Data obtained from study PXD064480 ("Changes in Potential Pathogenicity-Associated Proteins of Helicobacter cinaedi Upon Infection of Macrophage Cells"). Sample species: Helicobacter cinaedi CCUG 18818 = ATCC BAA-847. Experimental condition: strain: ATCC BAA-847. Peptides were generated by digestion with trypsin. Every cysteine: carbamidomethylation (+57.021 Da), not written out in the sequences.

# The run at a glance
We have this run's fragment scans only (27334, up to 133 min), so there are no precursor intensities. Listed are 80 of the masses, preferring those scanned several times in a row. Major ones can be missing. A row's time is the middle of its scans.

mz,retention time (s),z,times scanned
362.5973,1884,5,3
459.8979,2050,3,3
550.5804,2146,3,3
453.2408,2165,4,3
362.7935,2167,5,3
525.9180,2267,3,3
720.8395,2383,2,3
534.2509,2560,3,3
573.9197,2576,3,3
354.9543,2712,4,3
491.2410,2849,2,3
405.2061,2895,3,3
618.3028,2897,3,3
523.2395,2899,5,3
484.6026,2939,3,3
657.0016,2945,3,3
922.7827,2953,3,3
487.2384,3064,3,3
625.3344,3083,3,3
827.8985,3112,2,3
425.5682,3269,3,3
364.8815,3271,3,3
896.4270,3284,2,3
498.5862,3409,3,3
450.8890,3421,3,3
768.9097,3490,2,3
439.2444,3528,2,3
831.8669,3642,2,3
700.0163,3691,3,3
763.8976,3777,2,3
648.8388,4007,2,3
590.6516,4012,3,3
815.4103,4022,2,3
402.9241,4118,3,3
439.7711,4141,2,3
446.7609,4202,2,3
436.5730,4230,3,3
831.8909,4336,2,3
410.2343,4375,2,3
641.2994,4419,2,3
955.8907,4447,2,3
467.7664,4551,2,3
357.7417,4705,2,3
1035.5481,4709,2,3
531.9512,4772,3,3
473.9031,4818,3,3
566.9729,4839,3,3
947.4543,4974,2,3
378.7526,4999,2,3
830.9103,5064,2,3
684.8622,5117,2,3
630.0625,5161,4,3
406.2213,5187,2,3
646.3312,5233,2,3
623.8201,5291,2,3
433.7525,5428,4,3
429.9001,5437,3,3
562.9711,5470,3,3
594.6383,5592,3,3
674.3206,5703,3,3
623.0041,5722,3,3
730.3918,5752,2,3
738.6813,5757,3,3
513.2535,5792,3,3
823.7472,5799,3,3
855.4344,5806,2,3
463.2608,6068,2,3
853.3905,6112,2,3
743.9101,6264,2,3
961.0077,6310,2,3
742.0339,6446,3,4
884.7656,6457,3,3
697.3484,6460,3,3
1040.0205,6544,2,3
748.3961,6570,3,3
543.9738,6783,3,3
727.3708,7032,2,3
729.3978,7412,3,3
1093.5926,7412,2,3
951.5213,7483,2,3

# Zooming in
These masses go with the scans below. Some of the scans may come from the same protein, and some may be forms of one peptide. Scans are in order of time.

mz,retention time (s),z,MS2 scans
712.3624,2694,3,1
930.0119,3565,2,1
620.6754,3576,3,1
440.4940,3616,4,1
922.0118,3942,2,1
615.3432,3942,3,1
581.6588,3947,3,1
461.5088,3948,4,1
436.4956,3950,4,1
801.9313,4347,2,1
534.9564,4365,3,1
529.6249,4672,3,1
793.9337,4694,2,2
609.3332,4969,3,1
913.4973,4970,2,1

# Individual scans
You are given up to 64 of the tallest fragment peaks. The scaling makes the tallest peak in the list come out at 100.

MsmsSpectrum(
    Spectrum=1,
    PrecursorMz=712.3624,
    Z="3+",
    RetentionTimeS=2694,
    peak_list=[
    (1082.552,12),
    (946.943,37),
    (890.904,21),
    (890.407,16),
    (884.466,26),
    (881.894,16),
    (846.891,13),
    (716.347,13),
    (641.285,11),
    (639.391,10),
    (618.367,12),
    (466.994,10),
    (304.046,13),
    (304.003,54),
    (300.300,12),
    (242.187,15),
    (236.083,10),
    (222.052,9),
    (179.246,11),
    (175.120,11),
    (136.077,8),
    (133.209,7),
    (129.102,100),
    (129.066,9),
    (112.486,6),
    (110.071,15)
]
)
Candidates: none found

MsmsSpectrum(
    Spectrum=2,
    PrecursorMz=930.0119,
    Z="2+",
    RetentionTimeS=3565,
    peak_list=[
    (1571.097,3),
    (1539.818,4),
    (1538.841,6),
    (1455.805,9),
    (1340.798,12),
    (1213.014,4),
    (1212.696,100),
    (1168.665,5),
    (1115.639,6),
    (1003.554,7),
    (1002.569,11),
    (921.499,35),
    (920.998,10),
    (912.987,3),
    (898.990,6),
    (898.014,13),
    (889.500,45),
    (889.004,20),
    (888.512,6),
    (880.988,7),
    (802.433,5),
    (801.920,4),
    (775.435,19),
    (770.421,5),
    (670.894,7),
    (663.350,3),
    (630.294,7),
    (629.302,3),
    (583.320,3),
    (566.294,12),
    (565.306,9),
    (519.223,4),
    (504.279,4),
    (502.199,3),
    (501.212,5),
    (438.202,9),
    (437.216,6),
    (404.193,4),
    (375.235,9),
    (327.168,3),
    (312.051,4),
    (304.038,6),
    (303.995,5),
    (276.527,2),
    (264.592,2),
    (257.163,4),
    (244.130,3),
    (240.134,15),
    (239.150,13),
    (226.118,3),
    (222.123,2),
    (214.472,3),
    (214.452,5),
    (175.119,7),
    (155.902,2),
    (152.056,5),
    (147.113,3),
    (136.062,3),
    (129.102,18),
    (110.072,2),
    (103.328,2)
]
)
Candidates:
1. QKM(+15.99)DKPLNIGTIETVR, secure, 99%
Assigned peaks:
175.119,y1
375.235,y3
504.279,y4
775.435,y7
888.512,y8
1002.569,y9
1115.639,y10
1212.696,y11
1340.798,y12
670.894,y12^2
1455.805,y13
801.920,y14^2
257.163,b2
404.193,b3
519.223,b4
239.150,b2-H2O
240.134,b2-NH3
501.212,b4-H2O
502.199,b4-NH3
583.320,b5-CH4SO
629.302,b5-H2O
630.294,b5-NH3
920.998,prec-H2O^2
921.499,prec-NH3^2
244.130,int(DK)

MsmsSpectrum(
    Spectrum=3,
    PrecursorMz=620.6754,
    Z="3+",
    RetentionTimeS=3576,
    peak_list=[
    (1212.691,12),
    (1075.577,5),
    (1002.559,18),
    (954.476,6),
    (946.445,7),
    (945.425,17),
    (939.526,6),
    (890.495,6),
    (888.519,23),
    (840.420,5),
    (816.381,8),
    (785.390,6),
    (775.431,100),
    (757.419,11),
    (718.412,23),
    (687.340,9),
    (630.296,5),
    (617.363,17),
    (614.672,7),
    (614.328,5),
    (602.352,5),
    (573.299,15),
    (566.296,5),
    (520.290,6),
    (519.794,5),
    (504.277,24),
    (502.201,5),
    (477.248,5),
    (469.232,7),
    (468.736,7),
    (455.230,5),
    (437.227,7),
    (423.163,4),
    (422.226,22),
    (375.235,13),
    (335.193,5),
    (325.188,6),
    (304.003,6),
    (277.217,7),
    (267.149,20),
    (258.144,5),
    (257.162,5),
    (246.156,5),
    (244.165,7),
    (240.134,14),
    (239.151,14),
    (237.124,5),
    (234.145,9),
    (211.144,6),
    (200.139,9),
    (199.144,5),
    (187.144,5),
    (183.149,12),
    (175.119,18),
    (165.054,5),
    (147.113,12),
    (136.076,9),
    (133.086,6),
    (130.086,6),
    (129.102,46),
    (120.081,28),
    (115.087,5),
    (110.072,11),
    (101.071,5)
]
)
Candidates:
1. QKM(+15.99)DKPLNIGTIETVR via the M+1 peak, secure, 99%
Assigned peaks:
175.119,y1
375.235,y3
504.277,y4
617.363,y5
718.412,y6
775.431,y7
888.519,y8
1002.559,y9
1212.691,y11
257.162,b2
757.419,y7-H2O
239.151,b2-H2O
240.134,b2-NH3
120.081,b2-H2O^2
502.201,b4-NH3
630.296,b5-NH3
954.476,b8-NH3
477.248,b8-H2O^2
101.071,a1
183.149,int(PL-CO)
211.144,int(PL)
325.188,int(PLN)

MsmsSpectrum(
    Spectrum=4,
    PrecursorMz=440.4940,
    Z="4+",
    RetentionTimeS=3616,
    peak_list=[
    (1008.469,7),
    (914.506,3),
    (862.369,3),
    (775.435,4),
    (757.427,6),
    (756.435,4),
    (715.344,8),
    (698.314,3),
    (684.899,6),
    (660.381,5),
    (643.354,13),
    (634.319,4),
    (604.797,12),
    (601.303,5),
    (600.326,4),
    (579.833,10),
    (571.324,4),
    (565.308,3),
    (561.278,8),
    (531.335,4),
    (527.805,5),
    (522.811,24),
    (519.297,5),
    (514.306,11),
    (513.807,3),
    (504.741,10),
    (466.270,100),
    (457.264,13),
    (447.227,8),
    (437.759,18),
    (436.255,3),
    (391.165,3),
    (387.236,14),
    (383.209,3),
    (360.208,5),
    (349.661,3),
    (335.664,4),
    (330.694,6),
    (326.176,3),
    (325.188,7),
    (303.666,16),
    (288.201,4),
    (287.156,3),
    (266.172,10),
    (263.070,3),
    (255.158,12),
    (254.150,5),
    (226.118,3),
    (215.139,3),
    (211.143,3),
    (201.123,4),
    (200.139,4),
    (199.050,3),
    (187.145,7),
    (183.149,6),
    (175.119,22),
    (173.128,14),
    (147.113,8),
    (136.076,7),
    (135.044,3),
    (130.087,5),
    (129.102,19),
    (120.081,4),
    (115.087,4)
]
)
Candidates:
1. M(+15.99)DKPLNIGTIETVRR, secure, 99%
Assigned peaks:
175.119,y1
531.335,y4
266.172,y4^2
660.381,y5
330.694,y5^2
387.236,y6^2
437.759,y7^2
466.270,y8^2
522.811,y9^2
579.833,y10^2
684.899,y12^2
263.070,b2
391.165,b3
601.303,b5
715.344,b6
514.306,y4-NH3
643.354,y5-NH3
756.435,y6-NH3
914.506,y8-NH3
457.264,y8-H2O^2
513.807,y9-H2O^2
571.324,y10-NH3^2
698.314,b6-NH3
349.661,b6-NH3^2
173.128,int(TV-CO)
183.149,int(PL-CO)
187.145,int(TI-CO)
201.123,int(TV)
211.143,int(PL)
215.139,int(TI)
325.188,int(PLN)

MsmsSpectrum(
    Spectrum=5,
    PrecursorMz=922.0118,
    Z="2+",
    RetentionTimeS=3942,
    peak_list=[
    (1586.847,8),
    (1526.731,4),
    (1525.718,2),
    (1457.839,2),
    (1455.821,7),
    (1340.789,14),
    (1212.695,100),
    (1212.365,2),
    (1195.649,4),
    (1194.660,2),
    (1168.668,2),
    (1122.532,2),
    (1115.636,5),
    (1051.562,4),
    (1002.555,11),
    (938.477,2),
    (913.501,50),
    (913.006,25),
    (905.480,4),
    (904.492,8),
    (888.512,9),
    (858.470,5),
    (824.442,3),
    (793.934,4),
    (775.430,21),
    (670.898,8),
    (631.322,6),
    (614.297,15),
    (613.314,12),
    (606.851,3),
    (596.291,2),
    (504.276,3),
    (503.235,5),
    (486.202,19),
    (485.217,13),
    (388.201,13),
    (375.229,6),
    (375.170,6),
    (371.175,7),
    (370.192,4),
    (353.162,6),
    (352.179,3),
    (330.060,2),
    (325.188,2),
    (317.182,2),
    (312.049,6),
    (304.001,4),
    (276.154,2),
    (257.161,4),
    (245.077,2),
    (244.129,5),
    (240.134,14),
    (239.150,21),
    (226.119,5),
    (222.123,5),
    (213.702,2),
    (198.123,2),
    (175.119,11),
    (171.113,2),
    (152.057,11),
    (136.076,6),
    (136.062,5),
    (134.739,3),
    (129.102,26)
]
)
Relative to scan 2, the neutral mass is about 16.00 Da lighter. Recurring here: that scan's y7, y8, y9, y10, y11, y12, y12^2 and y13. Moved by the same mass, divided by the ion's charge: that scan's b3 to 388.201, y14^2 to 793.934.
Candidates:
1. QKMDKPLNIGTIETVR, secure, 99%
Assigned peaks:
175.119,y1
504.276,y4
775.430,y7
888.512,y8
1002.555,y9
1115.636,y10
1212.695,y11
606.851,y11^2
1340.789,y12
670.898,y12^2
1455.821,y13
1586.847,y14
793.934,y14^2
257.161,b2
388.201,b3
631.322,b5
239.150,b2-H2O
240.134,b2-NH3
370.192,b3-H2O
371.175,b3-NH3
485.217,b4-H2O
486.202,b4-NH3
613.314,b5-H2O
614.297,b5-NH3
824.442,b7-NH3
938.477,b8-NH3
1051.562,b9-NH3
913.006,prec-H2O^2
913.501,prec-NH3^2
171.113,int(IG)
244.129,int(DK)
325.188,int(PLN)
375.170,int(KMD)

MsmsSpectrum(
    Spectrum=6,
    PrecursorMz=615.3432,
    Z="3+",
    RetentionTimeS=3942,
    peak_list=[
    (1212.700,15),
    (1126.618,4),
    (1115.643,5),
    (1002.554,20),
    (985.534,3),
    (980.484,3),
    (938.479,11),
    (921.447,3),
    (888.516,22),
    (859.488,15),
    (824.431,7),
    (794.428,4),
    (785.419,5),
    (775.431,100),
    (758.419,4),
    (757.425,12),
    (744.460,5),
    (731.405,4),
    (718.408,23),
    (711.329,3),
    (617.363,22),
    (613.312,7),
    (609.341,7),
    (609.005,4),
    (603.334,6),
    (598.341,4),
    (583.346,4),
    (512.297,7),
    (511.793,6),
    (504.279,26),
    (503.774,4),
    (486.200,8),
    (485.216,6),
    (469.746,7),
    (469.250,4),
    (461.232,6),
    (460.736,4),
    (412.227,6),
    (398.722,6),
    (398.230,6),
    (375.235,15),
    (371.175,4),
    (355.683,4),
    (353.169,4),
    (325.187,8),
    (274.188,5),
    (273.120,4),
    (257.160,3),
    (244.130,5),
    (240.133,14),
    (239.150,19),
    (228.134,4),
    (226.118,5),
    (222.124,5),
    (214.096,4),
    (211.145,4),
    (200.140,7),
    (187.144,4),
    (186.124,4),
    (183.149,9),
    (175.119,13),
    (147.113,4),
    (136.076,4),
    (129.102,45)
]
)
Candidates:
1. QKMDKPLNIGTIETVR via the M+1 peak, secure, 99%
Assigned peaks:
175.119,y1
274.188,y2
375.235,y3
504.279,y4
617.363,y5
718.408,y6
775.431,y7
888.516,y8
1002.554,y9
1115.643,y10
1212.700,y11
257.160,b2
785.419,b14^2
244.130,y4-NH3^2
757.425,y7-H2O
985.534,y9-NH3
598.341,y11-NH3^2
239.150,b2-H2O
240.133,b2-NH3
371.175,b3-NH3
485.216,b4-H2O
486.200,b4-NH3
613.312,b5-H2O
355.683,b6-H2O^2
824.431,b7-NH3
412.227,b7-H2O^2
938.479,b8-NH3
469.250,b8-H2O^2
469.746,b8-NH3^2
609.005,prec-H2O^3
183.149,int(PL-CO)
200.140,int(LN-CO)
211.145,int(PL)
228.134,int(LN)
325.187,int(PLN)
609.341,prec-H2O^3 iso1

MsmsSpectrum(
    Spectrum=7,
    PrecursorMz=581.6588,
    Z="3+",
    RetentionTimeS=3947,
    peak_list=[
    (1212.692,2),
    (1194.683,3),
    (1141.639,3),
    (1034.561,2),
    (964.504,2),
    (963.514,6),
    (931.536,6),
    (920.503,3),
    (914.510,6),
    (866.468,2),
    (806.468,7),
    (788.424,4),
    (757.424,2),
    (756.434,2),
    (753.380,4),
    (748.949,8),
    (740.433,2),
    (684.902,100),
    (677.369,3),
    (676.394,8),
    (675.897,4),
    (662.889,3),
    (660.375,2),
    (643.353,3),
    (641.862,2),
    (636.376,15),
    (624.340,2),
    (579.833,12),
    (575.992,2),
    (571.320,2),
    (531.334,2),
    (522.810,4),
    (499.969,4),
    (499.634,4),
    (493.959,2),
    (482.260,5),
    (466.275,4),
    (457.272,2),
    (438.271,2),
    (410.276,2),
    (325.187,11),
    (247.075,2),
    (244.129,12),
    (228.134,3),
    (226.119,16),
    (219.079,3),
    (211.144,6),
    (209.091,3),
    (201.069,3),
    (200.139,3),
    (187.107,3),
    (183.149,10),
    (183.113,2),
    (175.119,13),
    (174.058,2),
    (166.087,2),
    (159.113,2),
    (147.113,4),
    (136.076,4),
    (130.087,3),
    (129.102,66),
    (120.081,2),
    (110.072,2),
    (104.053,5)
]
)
Against scan 4, the neutral mass is about 15.99 Da lighter. Recurring here: that scan's y1, y4, y5, y8^2, y9^2, y10^2 and y12^2. Shifted by that mass: scan 4's b2 to 247.075.
Candidates:
1. MDKPLNIGTIETVRR, secure, 99%
Assigned peaks:
175.119,y1
531.334,y4
660.375,y5
931.536,y8
466.275,y8^2
522.810,y9^2
579.833,y10^2
636.376,y11^2
684.902,y12^2
748.949,y13^2
499.634,y13^3
806.468,y14^2
247.075,b2
643.353,y5-NH3
756.434,y6-NH3
914.510,y8-NH3
1141.639,y10-NH3
571.320,y10-NH3^2
675.897,y12-H2O^2
676.394,y12-NH3^2
740.433,y13-NH3^2
219.079,a2
183.149,int(PL-CO)
200.139,int(LN-CO)
211.144,int(PL)
228.134,int(LN)
244.129,int(DK)
325.187,int(PLN)
438.271,int(PLNI)
104.053,imm M
499.969,y13^3 iso1

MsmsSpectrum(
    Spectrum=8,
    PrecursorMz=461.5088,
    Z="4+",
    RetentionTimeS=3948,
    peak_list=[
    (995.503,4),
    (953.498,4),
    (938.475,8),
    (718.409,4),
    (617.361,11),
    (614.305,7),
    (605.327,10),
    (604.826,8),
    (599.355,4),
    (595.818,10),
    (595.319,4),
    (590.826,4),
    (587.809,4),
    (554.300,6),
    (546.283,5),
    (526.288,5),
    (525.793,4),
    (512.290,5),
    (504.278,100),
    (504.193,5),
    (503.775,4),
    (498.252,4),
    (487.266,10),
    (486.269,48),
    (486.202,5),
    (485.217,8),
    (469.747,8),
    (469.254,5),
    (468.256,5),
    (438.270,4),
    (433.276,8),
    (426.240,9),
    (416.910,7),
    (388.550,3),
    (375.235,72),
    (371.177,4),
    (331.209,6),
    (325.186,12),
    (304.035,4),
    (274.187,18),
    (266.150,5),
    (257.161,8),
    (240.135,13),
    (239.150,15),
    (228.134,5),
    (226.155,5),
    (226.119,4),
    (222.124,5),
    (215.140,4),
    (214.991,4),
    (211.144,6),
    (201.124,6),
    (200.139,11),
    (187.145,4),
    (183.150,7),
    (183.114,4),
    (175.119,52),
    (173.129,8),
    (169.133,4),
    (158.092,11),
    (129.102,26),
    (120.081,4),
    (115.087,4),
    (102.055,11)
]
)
Same neutral mass as scan 5, in a different charge state and at about the same time. Recurring here: that scan's b2, y1 and y4.
Candidates:
1. QKMDKPLNIGTIETVR, probable, 90%
Assigned peaks:
175.119,y1
274.187,y2
375.235,y3
504.278,y4
617.361,y5
718.409,y6
257.161,b2
158.092,y1-NH3
486.269,y4-H2O
599.355,y5-H2O
239.150,b2-H2O
240.135,b2-NH3
120.081,b2-H2O^2
371.177,b3-NH3
485.217,b4-H2O
486.202,b4-NH3
938.475,b8-NH3
469.254,b8-H2O^2
525.793,b9-H2O^2
526.288,b9-NH3^2
554.300,b10-H2O^2
604.826,b11-H2O^2
173.129,int(TV-CO)
183.114,int(TV-H2O)
183.150,int(PL-CO)
187.145,int(TI-CO)
200.139,int(LN-CO)
201.124,int(TV)
211.144,int(PL)
215.140,int(TI)
226.155,int(KP)
228.134,int(LN)
325.186,int(PLN)
438.270,int(PLNI)
102.055,imm E
605.327,b11-H2O^2 iso1

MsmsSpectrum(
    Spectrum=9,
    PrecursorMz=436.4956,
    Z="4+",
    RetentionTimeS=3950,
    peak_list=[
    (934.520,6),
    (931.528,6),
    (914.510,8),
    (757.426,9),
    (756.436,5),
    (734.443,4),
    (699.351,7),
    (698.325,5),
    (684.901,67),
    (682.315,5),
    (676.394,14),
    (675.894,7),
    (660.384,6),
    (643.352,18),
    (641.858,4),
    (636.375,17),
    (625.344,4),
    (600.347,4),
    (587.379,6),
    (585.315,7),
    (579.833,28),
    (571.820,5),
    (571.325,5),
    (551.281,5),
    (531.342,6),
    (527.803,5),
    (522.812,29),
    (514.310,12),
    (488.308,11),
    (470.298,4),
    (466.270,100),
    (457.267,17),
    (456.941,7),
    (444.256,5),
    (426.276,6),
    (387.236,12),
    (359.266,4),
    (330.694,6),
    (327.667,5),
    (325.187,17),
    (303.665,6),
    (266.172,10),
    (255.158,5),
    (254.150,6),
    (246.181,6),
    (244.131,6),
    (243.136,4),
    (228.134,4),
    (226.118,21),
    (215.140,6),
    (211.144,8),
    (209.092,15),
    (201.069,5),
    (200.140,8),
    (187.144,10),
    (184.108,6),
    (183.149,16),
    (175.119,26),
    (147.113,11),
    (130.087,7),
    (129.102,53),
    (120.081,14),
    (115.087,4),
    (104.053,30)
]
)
The same neutral mass as scan 7, at another charge and at about the same time. Shared peaks include that scan's y4, y5, y8, y8^2, y9^2, y10^2, y11^2 and y12^2.
Candidates:
1. MDKPLNIGTIETVRR, secure, 99%
Assigned peaks:
175.119,y1
531.342,y4
266.172,y4^2
660.384,y5
330.694,y5^2
387.236,y6^2
931.528,y8
466.270,y8^2
522.812,y9^2
579.833,y10^2
636.375,y11^2
684.901,y12^2
456.941,y12^3
585.315,b5
699.351,b6
514.310,y4-NH3
643.352,y5-NH3
756.436,y6-NH3
914.510,y8-NH3
457.267,y8-H2O^2
571.325,y10-NH3^2
675.894,y12-H2O^2
676.394,y12-NH3^2
183.149,int(PL-CO)
187.144,int(TI-CO)
200.140,int(LN-CO)
211.144,int(PL)
215.140,int(TI)
228.134,int(LN)
243.136,int(IE)
244.131,int(DK)
325.187,int(PLN)
104.053,imm M

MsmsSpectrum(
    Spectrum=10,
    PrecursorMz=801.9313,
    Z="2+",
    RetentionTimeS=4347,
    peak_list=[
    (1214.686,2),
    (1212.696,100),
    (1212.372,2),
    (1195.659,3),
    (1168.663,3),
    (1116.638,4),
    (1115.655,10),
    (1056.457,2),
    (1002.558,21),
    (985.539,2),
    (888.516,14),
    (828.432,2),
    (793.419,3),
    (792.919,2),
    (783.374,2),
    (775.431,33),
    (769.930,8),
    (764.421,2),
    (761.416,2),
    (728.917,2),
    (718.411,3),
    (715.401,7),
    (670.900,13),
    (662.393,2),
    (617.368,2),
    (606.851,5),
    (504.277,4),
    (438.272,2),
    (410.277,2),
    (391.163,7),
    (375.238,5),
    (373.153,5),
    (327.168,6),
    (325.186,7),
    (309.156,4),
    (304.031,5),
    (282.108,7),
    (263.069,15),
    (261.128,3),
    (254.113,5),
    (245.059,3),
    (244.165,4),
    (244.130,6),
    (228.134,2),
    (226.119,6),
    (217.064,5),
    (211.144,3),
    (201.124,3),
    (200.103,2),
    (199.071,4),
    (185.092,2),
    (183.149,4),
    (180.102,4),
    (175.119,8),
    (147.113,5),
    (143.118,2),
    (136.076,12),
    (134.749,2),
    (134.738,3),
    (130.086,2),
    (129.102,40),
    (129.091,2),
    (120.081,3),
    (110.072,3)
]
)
Relative to scan 4, this peptide measures about 156.10 Da lighter. The peaks in common include that scan's b2, b3 and y1. Moved by the same mass, divided by the ion's charge: that scan's y4 to 375.238 (y3 here), y5 to 504.277 (y4 here), y12^2 to 606.851 (y11^2 here).
Candidates:
1. M(+15.99)DKPLNIGTIETVR, secure, 99%
Assigned peaks:
175.119,y1
375.238,y3
504.277,y4
617.368,y5
718.411,y6
775.431,y7
888.516,y8
1002.558,y9
1115.655,y10
1212.696,y11
606.851,y11^2
670.900,y12^2
263.069,b2
391.163,b3
828.432,b7
985.539,y9-NH3
1195.659,y11-NH3
662.393,y12-NH3^2
199.071,b2-CH4SO
245.059,b2-H2O
327.168,b3-CH4SO
373.153,b3-H2O
769.930,prec-CH4SO^2
792.919,prec-H2O^2
793.419,prec-NH3^2
183.149,int(PL-CO)
201.124,int(TV)
211.144,int(PL)
228.134,int(LN)
244.130,int(DK)
325.186,int(PLN)
438.272,int(PLNI)

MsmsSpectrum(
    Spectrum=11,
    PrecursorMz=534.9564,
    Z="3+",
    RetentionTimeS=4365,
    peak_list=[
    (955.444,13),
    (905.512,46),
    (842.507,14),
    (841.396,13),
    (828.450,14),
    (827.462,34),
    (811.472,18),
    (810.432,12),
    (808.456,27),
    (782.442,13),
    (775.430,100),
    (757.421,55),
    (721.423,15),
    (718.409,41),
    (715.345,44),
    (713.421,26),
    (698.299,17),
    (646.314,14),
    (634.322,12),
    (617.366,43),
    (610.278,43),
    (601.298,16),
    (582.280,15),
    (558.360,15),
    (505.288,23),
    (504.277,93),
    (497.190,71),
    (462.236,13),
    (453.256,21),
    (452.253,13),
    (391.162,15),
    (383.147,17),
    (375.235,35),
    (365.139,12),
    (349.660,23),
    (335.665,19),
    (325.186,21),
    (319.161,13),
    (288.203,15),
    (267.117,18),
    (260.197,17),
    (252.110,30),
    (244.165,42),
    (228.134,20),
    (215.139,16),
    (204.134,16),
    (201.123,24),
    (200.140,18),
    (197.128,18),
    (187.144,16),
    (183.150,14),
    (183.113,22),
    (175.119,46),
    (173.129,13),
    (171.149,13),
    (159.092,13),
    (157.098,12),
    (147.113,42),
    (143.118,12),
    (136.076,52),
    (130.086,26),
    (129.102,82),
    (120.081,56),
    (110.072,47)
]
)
Same neutral mass as scan 10, in a different charge state and at about the same time. The peaks in common include scan 10's b3, y1, y3, y4, y5, y6 and y7.
Candidates:
1. M(+15.99)DKPLNIGTIETVR, secure, 99%
Assigned peaks:
175.119,y1
375.235,y3
504.277,y4
617.366,y5
718.409,y6
775.430,y7
391.162,b3
601.298,b5
715.345,b6
757.421,y7-H2O
349.660,b6-NH3^2
325.186,int(PLN)

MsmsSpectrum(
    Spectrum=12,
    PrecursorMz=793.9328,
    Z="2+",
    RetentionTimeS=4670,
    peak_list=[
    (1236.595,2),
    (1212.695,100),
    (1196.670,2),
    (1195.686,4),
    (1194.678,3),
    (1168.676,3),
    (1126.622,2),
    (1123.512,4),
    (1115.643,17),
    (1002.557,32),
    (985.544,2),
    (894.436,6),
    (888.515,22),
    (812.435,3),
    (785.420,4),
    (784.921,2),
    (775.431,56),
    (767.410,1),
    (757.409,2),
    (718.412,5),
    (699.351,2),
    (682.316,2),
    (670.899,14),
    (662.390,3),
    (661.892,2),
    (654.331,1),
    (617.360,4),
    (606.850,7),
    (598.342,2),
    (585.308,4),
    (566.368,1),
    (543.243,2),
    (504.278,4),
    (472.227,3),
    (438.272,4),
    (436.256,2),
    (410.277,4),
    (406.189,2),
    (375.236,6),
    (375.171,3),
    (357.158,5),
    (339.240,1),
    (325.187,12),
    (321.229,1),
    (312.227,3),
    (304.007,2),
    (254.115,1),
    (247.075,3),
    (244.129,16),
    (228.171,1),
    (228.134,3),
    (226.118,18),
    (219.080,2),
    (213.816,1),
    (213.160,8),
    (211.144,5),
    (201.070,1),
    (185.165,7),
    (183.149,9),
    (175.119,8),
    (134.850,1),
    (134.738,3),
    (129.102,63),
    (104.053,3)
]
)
Compared with scan 11, the neutral mass is about 16.00 Da lighter. Shared peaks include that scan's y1, y3, y4, y5, y6 and y7. Shifted by that mass: scan 11's b3 to 375.171, b5 to 585.308, b6 to 699.351.
Candidates:
1. MDKPLNIGTIETVR, secure, 99%
Assigned peaks:
175.119,y1
375.236,y3
504.278,y4
617.360,y5
718.412,y6
775.431,y7
888.515,y8
1002.557,y9
1115.643,y10
1212.695,y11
606.850,y11^2
670.899,y12^2
247.075,b2
375.171,b3
472.227,b4
585.308,b5
699.351,b6
812.435,b7
1194.678,y11-H2O
598.342,y11-NH3^2
661.892,y12-H2O^2
662.390,y12-NH3^2
357.158,b3-H2O
219.080,a2
784.921,prec-H2O^2
785.420,prec-NH3^2
183.149,int(PL-CO)
211.144,int(PL)
228.134,int(LN)
244.129,int(DK)
325.187,int(PLN)
339.240,int(KPL)
438.272,int(PLNI)
104.053,imm M
1195.686,y11-H2O iso1

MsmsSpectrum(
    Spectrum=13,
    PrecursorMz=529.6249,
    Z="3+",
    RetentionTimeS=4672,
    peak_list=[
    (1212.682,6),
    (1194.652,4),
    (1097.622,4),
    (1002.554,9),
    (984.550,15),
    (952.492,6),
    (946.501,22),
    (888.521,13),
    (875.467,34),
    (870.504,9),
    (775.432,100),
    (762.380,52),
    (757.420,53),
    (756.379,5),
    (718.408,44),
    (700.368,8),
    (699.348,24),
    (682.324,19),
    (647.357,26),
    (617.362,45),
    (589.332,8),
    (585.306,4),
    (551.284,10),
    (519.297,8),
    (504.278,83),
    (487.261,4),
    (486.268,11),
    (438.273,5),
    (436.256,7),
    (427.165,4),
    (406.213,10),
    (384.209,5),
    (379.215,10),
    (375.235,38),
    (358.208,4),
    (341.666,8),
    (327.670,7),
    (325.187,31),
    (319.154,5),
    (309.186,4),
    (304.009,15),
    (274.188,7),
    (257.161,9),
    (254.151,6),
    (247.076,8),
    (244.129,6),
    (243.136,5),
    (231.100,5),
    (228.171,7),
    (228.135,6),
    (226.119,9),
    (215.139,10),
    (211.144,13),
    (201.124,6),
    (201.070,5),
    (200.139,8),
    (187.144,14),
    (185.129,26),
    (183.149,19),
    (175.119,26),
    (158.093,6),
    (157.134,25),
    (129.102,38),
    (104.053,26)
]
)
The same neutral mass as scan 12, at another charge and at about the same time. Recurring here: scan 12's y1, y3, y4, y5, y6, y7, y8 and y9.
Candidates:
1. MDKPLNIGTIETVR, secure, 99%
Assigned peaks:
175.119,y1
274.188,y2
375.235,y3
504.278,y4
617.362,y5
309.186,y5^2
718.408,y6
775.432,y7
888.521,y8
1002.554,y9
247.076,b2
585.306,b5
699.348,b6
158.093,y1-NH3
257.161,y2-NH3
358.208,y3-NH3
486.268,y4-H2O
244.129,y4-NH3^2
757.420,y7-H2O
379.215,y7-H2O^2
870.504,y8-H2O
984.550,y9-H2O
1097.622,y10-H2O
682.324,b6-NH3
341.666,b6-NH3^2
952.492,b9-H2O
183.149,int(PL-CO)
187.144,int(TI-CO)
200.139,int(LN-CO)
201.124,int(TV)
211.144,int(PL)
215.139,int(TI)
228.135,int(LN)
231.100,int(ET)
243.136,int(IE)
325.187,int(PLN)
438.273,int(PLNI)
104.053,imm M
Likely co-fragmented peptide: IAIDGALCVK (2+, m/z 530.30): b2 185.129, y3 406.213, y4 519.297, y6 647.357, y7 762.380, y8 875.467, y9 946.501

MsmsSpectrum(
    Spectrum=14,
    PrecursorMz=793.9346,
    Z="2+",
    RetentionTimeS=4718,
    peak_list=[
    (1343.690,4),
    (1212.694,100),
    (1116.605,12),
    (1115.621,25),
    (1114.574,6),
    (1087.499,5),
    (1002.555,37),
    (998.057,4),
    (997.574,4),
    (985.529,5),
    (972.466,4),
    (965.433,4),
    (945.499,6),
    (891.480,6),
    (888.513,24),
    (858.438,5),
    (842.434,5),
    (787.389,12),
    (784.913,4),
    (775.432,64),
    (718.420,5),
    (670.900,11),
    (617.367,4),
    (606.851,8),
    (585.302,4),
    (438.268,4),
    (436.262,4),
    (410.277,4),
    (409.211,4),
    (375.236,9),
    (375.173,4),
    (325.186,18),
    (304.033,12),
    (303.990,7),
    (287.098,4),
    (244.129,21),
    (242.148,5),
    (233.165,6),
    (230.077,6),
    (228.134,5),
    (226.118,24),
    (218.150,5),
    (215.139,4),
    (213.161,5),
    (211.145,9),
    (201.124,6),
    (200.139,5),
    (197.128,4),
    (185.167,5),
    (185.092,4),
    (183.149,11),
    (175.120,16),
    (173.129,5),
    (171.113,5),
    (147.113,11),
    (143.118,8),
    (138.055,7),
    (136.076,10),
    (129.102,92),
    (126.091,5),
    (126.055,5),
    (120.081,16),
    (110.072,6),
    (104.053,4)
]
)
Same neutral mass as scan 13, in a different charge state. Shared peaks include scan 13's b5, y1, y3, y5, y6, y7, y8 and y9.
Candidates:
1. MDKPLNIGTIETVR, secure, 99%
Assigned peaks:
175.120,y1
375.236,y3
617.367,y5
718.420,y6
775.432,y7
888.513,y8
1002.555,y9
1115.621,y10
1212.694,y11
606.851,y11^2
670.900,y12^2
375.173,b3
585.302,b5
985.529,y9-NH3
784.913,prec-H2O^2
143.118,int(IG-CO)
171.113,int(IG)
173.129,int(TV-CO)
183.149,int(PL-CO)
197.128,int(TI-H2O)
200.139,int(LN-CO)
201.124,int(TV)
211.145,int(PL)
215.139,int(TI)
228.134,int(LN)
244.129,int(DK)
325.186,int(PLN)
104.053,imm M

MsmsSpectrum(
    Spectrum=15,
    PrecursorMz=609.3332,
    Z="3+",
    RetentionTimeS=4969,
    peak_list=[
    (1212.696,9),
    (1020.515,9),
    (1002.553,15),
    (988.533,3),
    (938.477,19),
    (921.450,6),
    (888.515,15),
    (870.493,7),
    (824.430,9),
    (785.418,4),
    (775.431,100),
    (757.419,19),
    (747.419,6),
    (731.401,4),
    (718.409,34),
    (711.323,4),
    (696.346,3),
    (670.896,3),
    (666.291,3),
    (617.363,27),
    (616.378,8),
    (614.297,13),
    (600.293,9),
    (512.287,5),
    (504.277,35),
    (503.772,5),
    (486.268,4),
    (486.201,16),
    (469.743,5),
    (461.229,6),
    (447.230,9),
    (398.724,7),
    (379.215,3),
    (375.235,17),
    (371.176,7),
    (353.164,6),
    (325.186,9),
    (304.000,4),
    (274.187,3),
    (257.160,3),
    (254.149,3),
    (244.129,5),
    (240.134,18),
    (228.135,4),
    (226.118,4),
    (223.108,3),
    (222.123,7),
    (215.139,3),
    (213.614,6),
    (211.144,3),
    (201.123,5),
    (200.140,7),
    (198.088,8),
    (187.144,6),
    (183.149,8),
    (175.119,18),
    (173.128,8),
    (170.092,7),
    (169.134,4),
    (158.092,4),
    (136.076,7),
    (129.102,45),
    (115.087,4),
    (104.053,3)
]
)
Relative to scan 8, this peptide measures about 17.03 Da lighter. The peaks in common include that scan's y1, y2, y3, y4, y5 and y6. Shifted by that mass: scan 8's b2 to 240.134.
Candidates:
1. (-17.03)-QKMDKPLNIGTIETVR, secure, 99%
Assigned peaks:
175.119,y1
274.187,y2
375.235,y3
504.277,y4
617.363,y5
718.409,y6
775.431,y7
888.515,y8
1002.553,y9
1212.696,y11
670.896,y12^2
240.134,b2
371.176,b3
486.201,b4
614.297,b5
824.430,b7
938.477,b8
469.743,b8^2
158.092,y1-NH3
257.160,y2-NH3
486.268,y4-H2O
244.129,y4-NH3^2
757.419,y7-H2O
379.215,y7-H2O^2
785.418,y14-NH3^2
222.123,b2-H2O
223.108,b2-NH3
353.164,b3-H2O
921.450,b8-NH3
461.229,b8-NH3^2
173.128,int(TV-CO)
183.149,int(PL-CO)
187.144,int(TI-CO)
200.140,int(LN-CO)
201.123,int(TV)
211.144,int(PL)
215.139,int(TI)
228.135,int(LN)
325.186,int(PLN)
104.053,imm M

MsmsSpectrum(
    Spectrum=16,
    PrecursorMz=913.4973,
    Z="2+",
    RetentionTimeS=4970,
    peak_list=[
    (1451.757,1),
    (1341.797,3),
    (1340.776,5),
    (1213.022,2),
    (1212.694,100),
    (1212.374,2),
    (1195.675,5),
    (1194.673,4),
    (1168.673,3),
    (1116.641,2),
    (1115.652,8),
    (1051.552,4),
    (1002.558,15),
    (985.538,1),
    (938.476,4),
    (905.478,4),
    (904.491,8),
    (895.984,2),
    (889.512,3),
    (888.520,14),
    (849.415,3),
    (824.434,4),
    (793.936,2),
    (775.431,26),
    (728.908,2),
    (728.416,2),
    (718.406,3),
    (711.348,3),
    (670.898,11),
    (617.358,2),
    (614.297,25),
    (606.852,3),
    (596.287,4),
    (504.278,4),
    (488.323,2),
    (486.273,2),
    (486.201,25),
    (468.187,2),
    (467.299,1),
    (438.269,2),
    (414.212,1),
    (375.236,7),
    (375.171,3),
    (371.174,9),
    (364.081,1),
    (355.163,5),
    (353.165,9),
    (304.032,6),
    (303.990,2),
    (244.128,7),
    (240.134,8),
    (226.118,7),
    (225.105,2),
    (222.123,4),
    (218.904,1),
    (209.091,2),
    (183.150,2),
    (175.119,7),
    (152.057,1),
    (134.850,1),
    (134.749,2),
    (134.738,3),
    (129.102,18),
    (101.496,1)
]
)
The same neutral mass as scan 15, at another charge and at about the same time. Recurring here: that scan's y4, y5, y6, y7, y8, y9, y11 and y12^2.
Candidates:
1. (-17.03)-QKMDKPLNIGTIETVR, secure, 99%
Assigned peaks:
175.119,y1
375.236,y3
504.278,y4
617.358,y5
718.406,y6
775.431,y7
888.520,y8
1002.558,y9
1115.652,y10
1212.694,y11
606.852,y11^2
670.898,y12^2
728.416,y13^2
793.936,y14^2
240.134,b2
371.174,b3
486.201,b4
614.297,b5
711.348,b6
824.434,b7
938.476,b8
1051.552,b9
1451.757,b13
985.538,y9-NH3
1195.675,y11-NH3
222.123,b2-H2O
353.165,b3-H2O
468.187,b4-H2O
596.287,b5-H2O
904.491,prec-H2O^2
244.128,int(DK)
375.171,int(KMD)
438.269,int(PLNI)

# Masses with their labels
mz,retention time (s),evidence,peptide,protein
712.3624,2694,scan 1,not assigned,-
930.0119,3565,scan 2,QKM(+15.99)DKPLNIGTIETVR,Two-component system response regulator (A0AAI8MM62)
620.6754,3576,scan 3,QKM(+15.99)DKPLNIGTIETVR via the M+1 peak,Two-component system response regulator (A0AAI8MM62)
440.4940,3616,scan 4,M(+15.99)DKPLNIGTIETVRR,Two-component system response regulator (A0AAI8MM62)
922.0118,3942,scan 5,QKMDKPLNIGTIETVR,Two-component system response regulator (A0AAI8MM62)
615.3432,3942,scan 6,QKMDKPLNIGTIETVR via the M+1 peak,Two-component system response regulator (A0AAI8MM62)
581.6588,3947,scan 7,MDKPLNIGTIETVRR,Two-component system response regulator (A0AAI8MM62)
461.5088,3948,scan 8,QKMDKPLNIGTIETVR,Two-component system response regulator (A0AAI8MM62)
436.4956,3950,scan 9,MDKPLNIGTIETVRR,Two-component system response regulator (A0AAI8MM62)
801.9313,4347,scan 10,M(+15.99)DKPLNIGTIETVR,Two-component system response regulator (A0AAI8MM62)
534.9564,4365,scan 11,M(+15.99)DKPLNIGTIETVR,Two-component system response regulator (A0AAI8MM62)
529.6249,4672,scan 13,MDKPLNIGTIETVR,Two-component system response regulator (A0AAI8MM62)
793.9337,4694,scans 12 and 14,MDKPLNIGTIETVR,Two-component system response regulator (A0AAI8MM62)
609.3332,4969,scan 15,(-17.03)-QKMDKPLNIGTIETVR,Two-component system response regulator (A0AAI8MM62)
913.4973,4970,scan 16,(-17.03)-QKMDKPLNIGTIETVR,Two-component system response regulator (A0AAI8MM62)

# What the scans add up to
- Scans 2, 3, 4, 5, 6, 7, 8, 9, 10, 11, 12, 13, 14, 15 and 16: 3 peptides of Two-component system response regulator (HCBAA847_0895, A0AAI8MM62). These scans cover residues 193-209 of its 223 residues.